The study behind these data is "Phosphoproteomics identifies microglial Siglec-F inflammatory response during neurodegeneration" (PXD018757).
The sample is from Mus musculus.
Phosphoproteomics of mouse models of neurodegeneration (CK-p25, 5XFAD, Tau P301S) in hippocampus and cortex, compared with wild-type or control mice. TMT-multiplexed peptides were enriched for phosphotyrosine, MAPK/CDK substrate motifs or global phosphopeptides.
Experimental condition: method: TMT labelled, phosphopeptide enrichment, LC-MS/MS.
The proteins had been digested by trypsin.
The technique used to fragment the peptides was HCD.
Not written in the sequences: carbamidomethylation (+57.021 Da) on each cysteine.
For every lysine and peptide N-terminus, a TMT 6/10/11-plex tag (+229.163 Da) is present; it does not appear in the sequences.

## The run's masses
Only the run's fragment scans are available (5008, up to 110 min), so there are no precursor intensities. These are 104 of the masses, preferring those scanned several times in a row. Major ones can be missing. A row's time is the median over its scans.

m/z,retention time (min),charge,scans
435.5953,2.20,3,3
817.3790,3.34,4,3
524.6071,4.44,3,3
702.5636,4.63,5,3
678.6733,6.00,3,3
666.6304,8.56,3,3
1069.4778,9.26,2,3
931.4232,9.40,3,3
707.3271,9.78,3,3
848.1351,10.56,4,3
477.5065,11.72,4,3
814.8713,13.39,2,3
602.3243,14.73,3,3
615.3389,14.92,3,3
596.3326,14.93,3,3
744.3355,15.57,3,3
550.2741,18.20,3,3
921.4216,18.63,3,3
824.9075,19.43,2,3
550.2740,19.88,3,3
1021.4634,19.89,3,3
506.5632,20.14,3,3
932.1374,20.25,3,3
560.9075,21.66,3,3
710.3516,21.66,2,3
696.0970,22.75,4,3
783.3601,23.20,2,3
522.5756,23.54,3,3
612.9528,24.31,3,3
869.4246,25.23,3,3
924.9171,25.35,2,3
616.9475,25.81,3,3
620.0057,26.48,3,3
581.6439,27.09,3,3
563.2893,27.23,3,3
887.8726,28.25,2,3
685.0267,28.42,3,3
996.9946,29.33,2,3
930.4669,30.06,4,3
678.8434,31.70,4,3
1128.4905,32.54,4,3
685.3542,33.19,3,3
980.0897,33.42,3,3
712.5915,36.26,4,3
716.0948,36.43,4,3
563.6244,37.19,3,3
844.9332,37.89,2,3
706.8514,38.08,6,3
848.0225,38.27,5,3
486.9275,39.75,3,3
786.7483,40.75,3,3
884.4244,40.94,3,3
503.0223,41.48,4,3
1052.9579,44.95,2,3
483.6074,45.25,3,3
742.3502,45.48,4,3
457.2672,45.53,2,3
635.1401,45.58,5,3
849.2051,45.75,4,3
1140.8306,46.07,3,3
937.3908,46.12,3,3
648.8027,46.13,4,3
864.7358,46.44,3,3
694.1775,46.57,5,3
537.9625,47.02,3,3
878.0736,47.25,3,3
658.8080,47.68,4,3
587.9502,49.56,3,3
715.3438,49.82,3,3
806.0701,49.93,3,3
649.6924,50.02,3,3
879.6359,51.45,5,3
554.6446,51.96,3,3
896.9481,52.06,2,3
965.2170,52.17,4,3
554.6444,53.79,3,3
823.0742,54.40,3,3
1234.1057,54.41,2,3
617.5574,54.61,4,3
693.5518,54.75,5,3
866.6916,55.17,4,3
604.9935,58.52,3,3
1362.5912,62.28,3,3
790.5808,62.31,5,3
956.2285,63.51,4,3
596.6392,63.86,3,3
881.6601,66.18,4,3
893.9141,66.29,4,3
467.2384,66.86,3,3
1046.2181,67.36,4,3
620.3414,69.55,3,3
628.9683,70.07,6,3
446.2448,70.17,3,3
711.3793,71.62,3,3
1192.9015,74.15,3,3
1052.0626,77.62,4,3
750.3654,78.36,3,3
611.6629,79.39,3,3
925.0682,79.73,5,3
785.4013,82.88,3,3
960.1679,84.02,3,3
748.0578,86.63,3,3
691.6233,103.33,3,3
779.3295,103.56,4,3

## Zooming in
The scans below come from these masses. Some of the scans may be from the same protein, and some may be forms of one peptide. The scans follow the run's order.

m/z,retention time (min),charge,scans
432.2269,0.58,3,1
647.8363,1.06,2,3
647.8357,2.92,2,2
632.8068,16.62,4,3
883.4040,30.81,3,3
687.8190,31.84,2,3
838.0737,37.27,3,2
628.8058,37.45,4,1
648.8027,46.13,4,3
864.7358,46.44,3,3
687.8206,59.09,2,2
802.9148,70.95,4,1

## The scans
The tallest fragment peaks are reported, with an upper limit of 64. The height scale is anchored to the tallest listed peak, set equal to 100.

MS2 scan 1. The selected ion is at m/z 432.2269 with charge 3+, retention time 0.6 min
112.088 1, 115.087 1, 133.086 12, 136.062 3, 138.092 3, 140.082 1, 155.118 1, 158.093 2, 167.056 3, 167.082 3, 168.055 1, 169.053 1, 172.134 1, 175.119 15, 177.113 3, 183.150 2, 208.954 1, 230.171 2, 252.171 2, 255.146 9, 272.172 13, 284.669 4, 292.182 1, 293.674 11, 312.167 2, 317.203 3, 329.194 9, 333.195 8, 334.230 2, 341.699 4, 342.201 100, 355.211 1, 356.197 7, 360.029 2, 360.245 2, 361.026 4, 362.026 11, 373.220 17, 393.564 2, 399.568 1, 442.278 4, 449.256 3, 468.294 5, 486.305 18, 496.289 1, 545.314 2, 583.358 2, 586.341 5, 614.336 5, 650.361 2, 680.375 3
Possible peptides:
- SDIS[Phospho]PLTPR | 0.99
From: Microtubule-associated protein 1B (Map1b, P14873)
Peak annotations:
112.088,imm(R-NH3)
158.093,y1-NH3+
175.119,y1+
230.171,tag ion
255.146,y2-NH3+
272.172,y2+
292.182,y5++
317.203,b1+
355.211,y3-H2O+
356.197,y3-NH3+
373.220,y3+
399.568,parent-H3PO4+++
468.294,y4-H2O+
486.305,y4+
545.314,b3+
583.358,y5+
614.336,b4-H3PO4+

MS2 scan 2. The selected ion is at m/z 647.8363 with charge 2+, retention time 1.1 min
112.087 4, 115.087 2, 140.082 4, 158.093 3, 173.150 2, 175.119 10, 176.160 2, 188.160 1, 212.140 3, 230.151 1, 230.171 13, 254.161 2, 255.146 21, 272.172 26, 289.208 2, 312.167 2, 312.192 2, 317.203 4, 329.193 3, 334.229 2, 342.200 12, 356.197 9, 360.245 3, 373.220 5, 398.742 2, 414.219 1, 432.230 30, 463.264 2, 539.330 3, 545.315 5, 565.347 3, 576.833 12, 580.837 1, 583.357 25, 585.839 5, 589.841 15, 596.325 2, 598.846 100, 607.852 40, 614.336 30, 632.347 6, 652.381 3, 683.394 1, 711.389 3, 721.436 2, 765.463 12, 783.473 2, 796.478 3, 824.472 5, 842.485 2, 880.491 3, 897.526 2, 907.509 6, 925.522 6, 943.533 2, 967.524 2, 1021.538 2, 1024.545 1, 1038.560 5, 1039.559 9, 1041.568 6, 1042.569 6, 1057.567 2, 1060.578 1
The same neutral mass as scan 1, at another charge and at about the same time. Shared peaks include that scan's b1+, b3+, y1+, y2+, y3+ and y5+.
Possible peptides:
- SDIS[Phospho]PLTPR | 0.99
From: Microtubule-associated protein 1B (Map1b, P14873)
Peak annotations:
112.087,imm(R-NH3)
158.093,y1-NH3+
175.119,y1+
230.171,tag ion
254.161,y2-H2O+
255.146,y2-NH3+
272.172,y2+
289.208,a1+
312.192,int. PLT
317.203,b1+
356.197,y3-NH3+
373.220,y3+
414.219,b2-H2O+
432.230,b2+
545.315,b3+
565.347,y5-H2O+
583.357,y5+
598.846,parent-H3PO4++
614.336,b4-H3PO4+
652.381,y6-H3PO4+
711.389,b5-H3PO4+
765.463,y7-H3PO4+
824.472,b6-H3PO4+
880.491,y8-H3PO4+
925.522,b7-H3PO4+

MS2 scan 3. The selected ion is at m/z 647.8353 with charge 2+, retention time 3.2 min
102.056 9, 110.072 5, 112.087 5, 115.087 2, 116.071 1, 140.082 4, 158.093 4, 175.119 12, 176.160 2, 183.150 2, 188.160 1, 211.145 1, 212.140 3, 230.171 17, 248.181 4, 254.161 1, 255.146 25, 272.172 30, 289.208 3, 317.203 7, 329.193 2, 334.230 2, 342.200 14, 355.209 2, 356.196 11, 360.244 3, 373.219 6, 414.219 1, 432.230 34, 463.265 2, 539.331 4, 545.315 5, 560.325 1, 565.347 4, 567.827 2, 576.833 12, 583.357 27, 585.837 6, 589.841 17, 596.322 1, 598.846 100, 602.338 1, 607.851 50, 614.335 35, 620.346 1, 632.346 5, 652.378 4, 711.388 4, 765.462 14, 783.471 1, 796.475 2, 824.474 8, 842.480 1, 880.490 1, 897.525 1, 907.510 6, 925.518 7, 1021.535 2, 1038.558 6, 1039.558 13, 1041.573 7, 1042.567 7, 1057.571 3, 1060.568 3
The same precursor as scan 2, but 2 min later. Recurring here: scan 2's b1+, b2+, b3+, y1+, y2+, y3+ and y5+.
Possible peptides:
- SDIS[Phospho]PLTPR | 0.98
From: Microtubule-associated protein 1B (Map1b, P14873)
Peak annotations:
112.087,imm(R-NH3)
158.093,y1-NH3+
175.119,y1+
183.150,int. PL-CO
211.145,int. PL
230.171,tag ion
254.161,y2-H2O+
255.146,y2-NH3+
272.172,y2+
289.208,a1+
317.203,b1+
355.209,y3-H2O+
356.196,y3-NH3+
373.219,y3+
414.219,b2-H2O+
432.230,b2+
545.315,b3+
565.347,y5-H2O+
583.357,y5+
598.846,parent-H3PO4++
614.335,b4-H3PO4+
652.378,y6-H3PO4+
711.388,b5-H3PO4+
765.462,y7-H3PO4+
824.474,b6-H3PO4+
880.490,y8-H3PO4+
925.518,b7-H3PO4+

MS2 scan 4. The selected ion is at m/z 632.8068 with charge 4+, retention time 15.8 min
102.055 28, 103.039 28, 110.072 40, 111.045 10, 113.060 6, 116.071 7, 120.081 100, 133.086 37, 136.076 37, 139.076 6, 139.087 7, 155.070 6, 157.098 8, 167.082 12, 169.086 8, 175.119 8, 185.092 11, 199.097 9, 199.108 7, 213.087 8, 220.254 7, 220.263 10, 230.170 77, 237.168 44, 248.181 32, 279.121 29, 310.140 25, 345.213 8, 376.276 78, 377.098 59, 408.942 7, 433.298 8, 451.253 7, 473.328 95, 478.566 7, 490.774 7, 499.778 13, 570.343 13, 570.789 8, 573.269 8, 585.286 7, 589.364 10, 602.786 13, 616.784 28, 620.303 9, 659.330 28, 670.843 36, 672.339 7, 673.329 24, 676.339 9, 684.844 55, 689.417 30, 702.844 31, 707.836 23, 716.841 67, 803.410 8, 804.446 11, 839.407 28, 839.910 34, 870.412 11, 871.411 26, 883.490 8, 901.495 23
Possible peptides:
- EECPRPM[Oxidation]SISPPDFS[Phospho]PK | 0.99
From: Microtubule-associated protein 1B (Map1b, P14873)
Peak annotations:
102.055,imm(E)
120.081,imm(F)
157.098,int. SP-CO
167.082,int. SP-H2O
185.092,int. SP
213.087,int. PD
230.170,tag ion
237.168,y2++
310.140,int. PPD
345.213,y4-H3PO4++
376.276,y1+
451.253,y6-H3PO4++
473.328,y2+
499.778,y7-H3PO4++
573.269,b7++
616.784,b8++
673.329,b9++
689.417,y4-H3PO4+
707.836,b10-H2O++
716.841,b10++
804.446,y5-H3PO4+
871.411,b13++
901.495,y6-H3PO4+

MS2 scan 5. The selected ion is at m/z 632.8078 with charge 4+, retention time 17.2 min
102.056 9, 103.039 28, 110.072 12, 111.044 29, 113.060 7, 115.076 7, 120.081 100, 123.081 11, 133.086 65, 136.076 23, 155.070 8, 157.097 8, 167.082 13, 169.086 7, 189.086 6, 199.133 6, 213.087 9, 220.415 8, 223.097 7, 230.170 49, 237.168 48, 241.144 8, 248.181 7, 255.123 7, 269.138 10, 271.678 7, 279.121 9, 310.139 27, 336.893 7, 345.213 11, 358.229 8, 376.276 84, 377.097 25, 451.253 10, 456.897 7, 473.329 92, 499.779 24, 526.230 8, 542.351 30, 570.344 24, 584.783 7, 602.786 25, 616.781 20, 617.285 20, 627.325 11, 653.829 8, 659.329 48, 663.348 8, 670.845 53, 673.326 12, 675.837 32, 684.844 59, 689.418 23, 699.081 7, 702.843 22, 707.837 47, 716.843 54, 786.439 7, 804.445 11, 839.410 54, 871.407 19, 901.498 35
Same precursor as scan 4. Recurring here: scan 4's b8++, b9++, b10++, b13++, y1+, y2+ and y2++.
Possible peptides:
- EECPRPM[Oxidation]SISPPDFS[Phospho]PK | 0.99
From: Microtubule-associated protein 1B (Map1b, P14873)
Peak annotations:
102.056,imm(E)
120.081,imm(F)
213.087,int. PD
230.170,tag ion
237.168,y2++
271.678,y3-H3PO4++
310.139,int. PPD
345.213,y4-H3PO4++
376.276,y1+
451.253,y6-H3PO4++
473.329,y2+
499.779,y7-H3PO4++
542.351,y3-H3PO4+
616.781,b8++
617.285,b8++ M+1
673.326,b9++
689.418,y4-H3PO4+
707.837,b10-H2O++
716.843,b10++
804.445,y5-H3PO4+
871.407,b13++
901.498,y6-H3PO4+

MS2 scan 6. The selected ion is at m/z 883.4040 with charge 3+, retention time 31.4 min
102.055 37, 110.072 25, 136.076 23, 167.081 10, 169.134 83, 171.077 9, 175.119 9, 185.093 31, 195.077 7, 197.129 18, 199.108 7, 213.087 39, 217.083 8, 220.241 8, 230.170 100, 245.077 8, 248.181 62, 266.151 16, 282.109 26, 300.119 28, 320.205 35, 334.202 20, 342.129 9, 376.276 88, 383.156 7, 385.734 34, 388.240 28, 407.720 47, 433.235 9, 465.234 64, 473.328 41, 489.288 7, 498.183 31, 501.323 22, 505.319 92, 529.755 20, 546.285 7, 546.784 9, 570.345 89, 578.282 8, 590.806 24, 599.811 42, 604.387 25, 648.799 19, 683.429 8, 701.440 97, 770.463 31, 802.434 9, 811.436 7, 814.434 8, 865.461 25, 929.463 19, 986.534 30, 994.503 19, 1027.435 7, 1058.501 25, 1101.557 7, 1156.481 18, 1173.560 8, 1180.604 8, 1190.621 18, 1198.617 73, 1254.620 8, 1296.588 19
Possible peptides:
- ASLS[Phospho]PM[Oxidation]DEPVPDSES[Phospho]PVEK | 0.99
From: Microtubule-associated protein 1B (Map1b, P14873)
Peak annotations:
102.055,imm(E)
169.134,int. PV-CO
185.093,int. PD-CO
197.129,int. PV
213.087,int. PD
217.083,int. SE
230.170,tag ion
245.077,int. DE
282.109,int. PDS-H2O
300.119,int. PDS
342.129,int. DEP
376.276,y1+
385.734,y5-H3PO4++
388.240,b2+
473.328,a3+
501.323,b3+
505.319,y2+
570.345,b4-H3PO4+
599.811,y9-H3PO4++
604.387,y3+
648.799,y9++
683.429,y4-H2O+
701.440,y4+
770.463,y5-H3PO4+
814.434,b6-H3PO4+
929.463,b7-H3PO4+
986.534,y7-H3PO4+
1027.435,b7+
1058.501,b8-H3PO4+
1101.557,y8-H3PO4+
1156.481,b8+
1198.617,y9-H3PO4+
1254.620,b10-H3PO4+
1296.588,y9+

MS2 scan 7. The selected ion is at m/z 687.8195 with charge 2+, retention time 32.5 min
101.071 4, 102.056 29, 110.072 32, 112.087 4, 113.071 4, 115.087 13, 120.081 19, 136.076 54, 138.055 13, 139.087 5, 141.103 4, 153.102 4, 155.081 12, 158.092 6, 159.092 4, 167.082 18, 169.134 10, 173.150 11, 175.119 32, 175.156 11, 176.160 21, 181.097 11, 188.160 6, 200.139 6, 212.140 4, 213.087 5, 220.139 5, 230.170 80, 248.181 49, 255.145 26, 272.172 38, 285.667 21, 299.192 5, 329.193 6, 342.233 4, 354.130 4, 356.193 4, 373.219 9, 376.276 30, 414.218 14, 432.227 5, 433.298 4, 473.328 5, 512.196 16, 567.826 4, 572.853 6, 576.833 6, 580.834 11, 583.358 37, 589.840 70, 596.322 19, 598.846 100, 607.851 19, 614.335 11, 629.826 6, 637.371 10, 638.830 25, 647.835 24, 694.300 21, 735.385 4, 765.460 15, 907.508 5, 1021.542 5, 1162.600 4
Relative to scan 1, the neutral mass is about 79.97 Da heavier. The peaks in common include scan 1's y1+, y2+, y3+ and y5+.
Possible peptides:
- S[Phospho]DIS[Phospho]PLTPR | 0.99
From: Microtubule-associated protein 1B (Map1b, P14873)
Peak annotations:
112.087,imm(R-NH3)
158.092,y1-NH3+
175.119,y1+
230.170,tag ion
255.145,y2-NH3+
272.172,y2+
356.193,y3-NH3+
373.219,y3+
414.218,b2-H3PO4+
432.227,y7++
512.196,b2+
583.358,y5+
638.830,parent-H3PO4++
694.300,b4-H3PO4+
765.460,y7-H3PO4+

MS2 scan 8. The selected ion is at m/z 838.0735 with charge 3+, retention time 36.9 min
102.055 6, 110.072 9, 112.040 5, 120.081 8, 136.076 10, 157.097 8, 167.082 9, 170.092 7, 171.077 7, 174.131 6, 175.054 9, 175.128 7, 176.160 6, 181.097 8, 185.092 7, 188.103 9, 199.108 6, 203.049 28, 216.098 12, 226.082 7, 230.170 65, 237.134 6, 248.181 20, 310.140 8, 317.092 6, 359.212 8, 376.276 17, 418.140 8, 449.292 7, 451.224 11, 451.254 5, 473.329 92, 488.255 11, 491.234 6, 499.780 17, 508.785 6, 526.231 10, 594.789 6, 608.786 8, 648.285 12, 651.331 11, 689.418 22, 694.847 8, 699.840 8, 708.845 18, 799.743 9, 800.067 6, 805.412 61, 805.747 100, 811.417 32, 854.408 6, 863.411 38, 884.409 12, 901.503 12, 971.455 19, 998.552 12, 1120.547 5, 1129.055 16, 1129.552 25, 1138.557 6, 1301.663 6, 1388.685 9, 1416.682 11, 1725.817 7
Compared with scan 4, this peptide measures about 16.00 Da lighter. Shared peaks include scan 4's y1+ and y2+. Shifted by that mass, divided by the ion's charge: scan 4's b8++ to 608.786, b10++ to 708.845, b13++ to 863.411.
Possible peptides:
- EECPRPMSISPPDFS[Phospho]PK | 0.99
From: Microtubule-associated protein 1B (Map1b, P14873)
Peak annotations:
102.055,imm(E)
120.081,imm(F)
157.097,int. SP-CO
167.082,int. SP-H2O
185.092,int. SP
230.170,tag ion
310.140,int. PPD
359.212,b1+
376.276,y1+
451.224,b5++
451.254,y6-H3PO4++
473.329,y2+
488.255,b2+
491.234,b6-NH3++
499.780,y7-H3PO4++
608.786,b8++
648.285,b3+
689.418,y4-H3PO4+
699.840,b10-H2O++
708.845,b10++
805.412,parent-H3PO4+++
805.747,parent-H3PO4+++ M+1
854.408,b13-H2O++
863.411,b13++
884.409,b5-NH3+
901.503,y6-H3PO4+
971.455,b15-H3PO4++
998.552,y7-H3PO4+
1388.685,a10+
1416.682,b10+
1725.817,b13+

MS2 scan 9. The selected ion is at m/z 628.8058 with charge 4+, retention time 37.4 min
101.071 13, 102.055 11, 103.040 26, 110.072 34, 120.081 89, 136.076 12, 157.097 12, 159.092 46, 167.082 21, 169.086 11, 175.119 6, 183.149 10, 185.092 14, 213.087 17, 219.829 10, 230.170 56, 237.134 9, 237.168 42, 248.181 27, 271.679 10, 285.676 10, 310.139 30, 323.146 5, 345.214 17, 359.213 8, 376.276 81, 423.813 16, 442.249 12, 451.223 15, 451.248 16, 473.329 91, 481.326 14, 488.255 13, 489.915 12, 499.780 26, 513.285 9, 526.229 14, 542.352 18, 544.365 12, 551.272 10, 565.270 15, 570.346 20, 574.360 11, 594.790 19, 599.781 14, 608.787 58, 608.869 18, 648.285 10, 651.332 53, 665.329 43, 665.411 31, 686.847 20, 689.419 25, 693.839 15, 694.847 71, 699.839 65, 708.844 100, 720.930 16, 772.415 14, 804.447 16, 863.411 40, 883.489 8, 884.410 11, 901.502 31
Same neutral mass as scan 8, at another charge. The peaks in common include that scan's b2+, b3+, b5++, b8++, b10++, b13++, y1+ and y2+.
Possible peptides:
- EECPRPMSISPPDFS[Phospho]PK | 0.99
From: Microtubule-associated protein 1B (Map1b, P14873)
Peak annotations:
102.055,imm(E)
120.081,imm(F)
157.097,int. SP-CO
167.082,int. SP-H2O
185.092,int. SP
213.087,int. PD
230.170,tag ion
237.168,y2++
271.679,y3-H3PO4++
310.139,int. PPD
345.214,y4-H3PO4++
359.213,b1+
376.276,y1+
451.223,b5++
451.248,y6-H3PO4++
473.329,y2+
488.255,b2+
499.780,y7-H3PO4++
542.352,y3-H3PO4+
565.270,b7++
599.781,b8-H2O++
608.787,b8++
648.285,b3+
665.329,b9++
689.419,y4-H3PO4+
699.839,b10-H2O++
708.844,b10++
804.447,y5-H3PO4+
863.411,b13++
884.410,b5-NH3+
901.502,y6-H3PO4+

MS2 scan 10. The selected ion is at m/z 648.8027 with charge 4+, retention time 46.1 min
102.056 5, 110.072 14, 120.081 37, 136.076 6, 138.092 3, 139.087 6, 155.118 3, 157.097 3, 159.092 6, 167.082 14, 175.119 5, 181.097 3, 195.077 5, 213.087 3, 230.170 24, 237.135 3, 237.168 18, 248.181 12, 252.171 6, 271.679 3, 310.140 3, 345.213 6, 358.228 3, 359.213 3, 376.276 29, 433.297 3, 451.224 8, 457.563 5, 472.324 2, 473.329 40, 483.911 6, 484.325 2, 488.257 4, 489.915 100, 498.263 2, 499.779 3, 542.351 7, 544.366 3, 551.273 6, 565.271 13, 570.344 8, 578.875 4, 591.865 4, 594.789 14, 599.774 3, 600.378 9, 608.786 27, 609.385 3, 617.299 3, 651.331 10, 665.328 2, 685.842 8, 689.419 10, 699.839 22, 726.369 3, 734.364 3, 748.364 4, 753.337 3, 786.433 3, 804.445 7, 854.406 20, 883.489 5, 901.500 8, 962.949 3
Relative to scan 8, the neutral mass is about 79.98 Da heavier. Shared peaks include scan 8's b1+, b2+, b5++, b8++, y1+ and y2+.
Possible peptides:
- EECPRPMSIS[Phospho]PPDFS[Phospho]PK | 0.98
From: Microtubule-associated protein 1B (Map1b, P14873)
Peak annotations:
102.056,imm(E)
120.081,imm(F)
213.087,int. PD
230.170,tag ion
237.168,y2++
271.679,y3-H3PO4++
310.140,int. PPD
345.213,y4-H3PO4++
359.213,b1+
376.276,y1+
451.224,b5++
473.329,y2+
488.257,b2+
499.779,y7-H3PO4++
542.351,y3-H3PO4+
565.271,b7++
608.786,b8++
665.328,b9++
689.419,y4-H3PO4+
699.839,b10-H3PO4++
748.364,b11-H3PO4++
804.445,y5-H3PO4+
854.406,b13-H3PO4++
901.500,y6-H3PO4+

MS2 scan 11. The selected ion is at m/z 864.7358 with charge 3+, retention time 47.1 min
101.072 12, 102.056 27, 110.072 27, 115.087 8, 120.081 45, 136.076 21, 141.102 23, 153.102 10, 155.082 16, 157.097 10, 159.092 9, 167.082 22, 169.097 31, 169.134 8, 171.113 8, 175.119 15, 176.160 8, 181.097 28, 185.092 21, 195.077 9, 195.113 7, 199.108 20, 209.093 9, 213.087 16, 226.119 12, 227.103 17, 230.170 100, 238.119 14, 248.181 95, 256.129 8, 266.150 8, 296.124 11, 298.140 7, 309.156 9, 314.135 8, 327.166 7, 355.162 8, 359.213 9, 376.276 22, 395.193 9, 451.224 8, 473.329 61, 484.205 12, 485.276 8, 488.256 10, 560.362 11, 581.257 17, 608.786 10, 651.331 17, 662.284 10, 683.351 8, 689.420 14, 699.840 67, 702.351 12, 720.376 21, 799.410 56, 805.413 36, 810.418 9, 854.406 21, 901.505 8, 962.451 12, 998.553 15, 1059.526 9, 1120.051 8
The same neutral mass as scan 10, at another charge. Shared peaks include that scan's b1+, b2+, b5++, b8++, y1+ and y2+.
Possible peptides:
- EECPRPMSIS[Phospho]PPDFS[Phospho]PK | 0.98
From: Microtubule-associated protein 1B (Map1b, P14873)
Peak annotations:
102.056,imm(E)
120.081,imm(F)
230.170,tag ion
359.213,b1+
376.276,y1+
451.224,b5++
473.329,y2+
488.256,b2+
608.786,b8++
689.420,y4-H3PO4+
699.840,b10-H3PO4++
854.406,b13-H3PO4++
901.505,y6-H3PO4+
998.553,y7-H3PO4+

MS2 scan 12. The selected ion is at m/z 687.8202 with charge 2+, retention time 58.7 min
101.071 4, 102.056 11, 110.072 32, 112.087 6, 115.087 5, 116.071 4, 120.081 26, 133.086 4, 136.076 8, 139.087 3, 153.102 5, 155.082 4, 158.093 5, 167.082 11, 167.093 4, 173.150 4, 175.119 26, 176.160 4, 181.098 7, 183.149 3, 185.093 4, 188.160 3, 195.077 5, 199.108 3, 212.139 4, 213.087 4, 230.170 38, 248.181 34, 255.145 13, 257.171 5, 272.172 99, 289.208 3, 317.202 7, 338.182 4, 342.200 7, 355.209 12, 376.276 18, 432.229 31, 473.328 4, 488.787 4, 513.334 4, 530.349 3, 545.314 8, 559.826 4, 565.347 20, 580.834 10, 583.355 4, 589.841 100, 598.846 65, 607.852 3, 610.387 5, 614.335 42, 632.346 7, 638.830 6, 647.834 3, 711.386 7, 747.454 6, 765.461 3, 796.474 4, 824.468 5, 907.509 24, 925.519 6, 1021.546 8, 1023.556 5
Relative to scan 1, this peptide measures about 79.97 Da heavier. The peaks in common include scan 1's b1+, b3+, y1+ and y2+.
Possible peptides:
- SDIS[Phospho]PLT[Phospho]PR | 0.99
From: Microtubule-associated protein 1B (Map1b, P14873)
Peak annotations:
112.087,imm(R-NH3)
158.093,y1-NH3+
175.119,y1+
230.170,tag ion
255.145,y2-NH3+
272.172,y2+
289.208,a1+
317.202,b1+
355.209,y3-H3PO4+
432.229,b2+
545.314,b3+
565.347,y5-H3PO4+
614.335,b4-H3PO4+
638.830,parent-H3PO4++
711.386,b5-H3PO4+
824.468,b6-H3PO4+

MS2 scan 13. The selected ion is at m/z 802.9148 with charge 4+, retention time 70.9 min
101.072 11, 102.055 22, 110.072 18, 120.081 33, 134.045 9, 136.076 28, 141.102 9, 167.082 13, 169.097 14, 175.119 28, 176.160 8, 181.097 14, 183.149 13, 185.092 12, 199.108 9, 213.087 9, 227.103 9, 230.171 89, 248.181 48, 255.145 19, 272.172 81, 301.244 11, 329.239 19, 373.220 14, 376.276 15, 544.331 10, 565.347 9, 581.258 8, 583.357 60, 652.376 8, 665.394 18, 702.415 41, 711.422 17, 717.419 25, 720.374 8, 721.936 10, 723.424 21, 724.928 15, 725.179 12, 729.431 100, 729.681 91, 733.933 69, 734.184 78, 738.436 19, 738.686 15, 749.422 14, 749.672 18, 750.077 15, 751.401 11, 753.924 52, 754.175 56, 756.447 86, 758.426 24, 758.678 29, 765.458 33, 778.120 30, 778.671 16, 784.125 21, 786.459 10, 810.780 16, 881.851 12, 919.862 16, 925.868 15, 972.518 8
Relative to scan 7, the neutral mass is about 1834.01 Da heavier. The peaks in common include that scan's y1+, y2+, y3+ and y5+.
Possible peptides:
- VQSLEGEKLS[Phospho]PKS[Phospho]DIS[Phospho]PLTPR | 0.99
From: Microtubule-associated protein 1B (Map1b, P14873)
Peak annotations:
101.072,imm(Q)
102.055,imm(E)
175.119,y1+
230.171,tag ion
255.145,y2-NH3+
272.172,y2+
301.244,a1+
329.239,b1+
373.220,y3+
544.331,b3+
565.347,y5-H2O+
583.357,y5+
652.376,y6-H3PO4+
665.394,b8++
721.936,b9++
751.401,y11-H3PO4++
756.447,b10-H3PO4++
765.458,y7-H3PO4+
786.459,b5+
972.518,b7+

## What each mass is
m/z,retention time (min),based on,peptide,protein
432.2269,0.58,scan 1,SDIS[Phospho]PLTPR,Map1b
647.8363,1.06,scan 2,SDIS[Phospho]PLTPR,Map1b
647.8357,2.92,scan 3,SDIS[Phospho]PLTPR,Map1b
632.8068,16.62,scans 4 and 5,EECPRPM[Oxidation]SISPPDFS[Phospho]PK,Map1b
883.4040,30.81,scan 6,ASLS[Phospho]PM[Oxidation]DEPVPDSES[Phospho]PVEK,Map1b
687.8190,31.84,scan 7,S[Phospho]DIS[Phospho]PLTPR,Map1b
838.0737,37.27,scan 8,EECPRPMSISPPDFS[Phospho]PK,Map1b
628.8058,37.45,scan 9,EECPRPMSISPPDFS[Phospho]PK,Map1b
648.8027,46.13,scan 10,EECPRPMSIS[Phospho]PPDFS[Phospho]PK,Map1b
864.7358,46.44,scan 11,EECPRPMSIS[Phospho]PPDFS[Phospho]PK,Map1b
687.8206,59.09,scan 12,SDIS[Phospho]PLT[Phospho]PR,Map1b
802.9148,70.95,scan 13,VQSLEGEKLS[Phospho]PKS[Phospho]DIS[Phospho]PLTPR,Map1b

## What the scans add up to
- Scans 1, 2, 3, 4, 5, 6, 7, 8, 9, 10, 11, 12 and 13: 4 peptides of Microtubule-associated protein 1B (Map1b, P14873). These scans cover residues 1370-1388, 1607-1623 and 1766-1786 of its 2464 residues.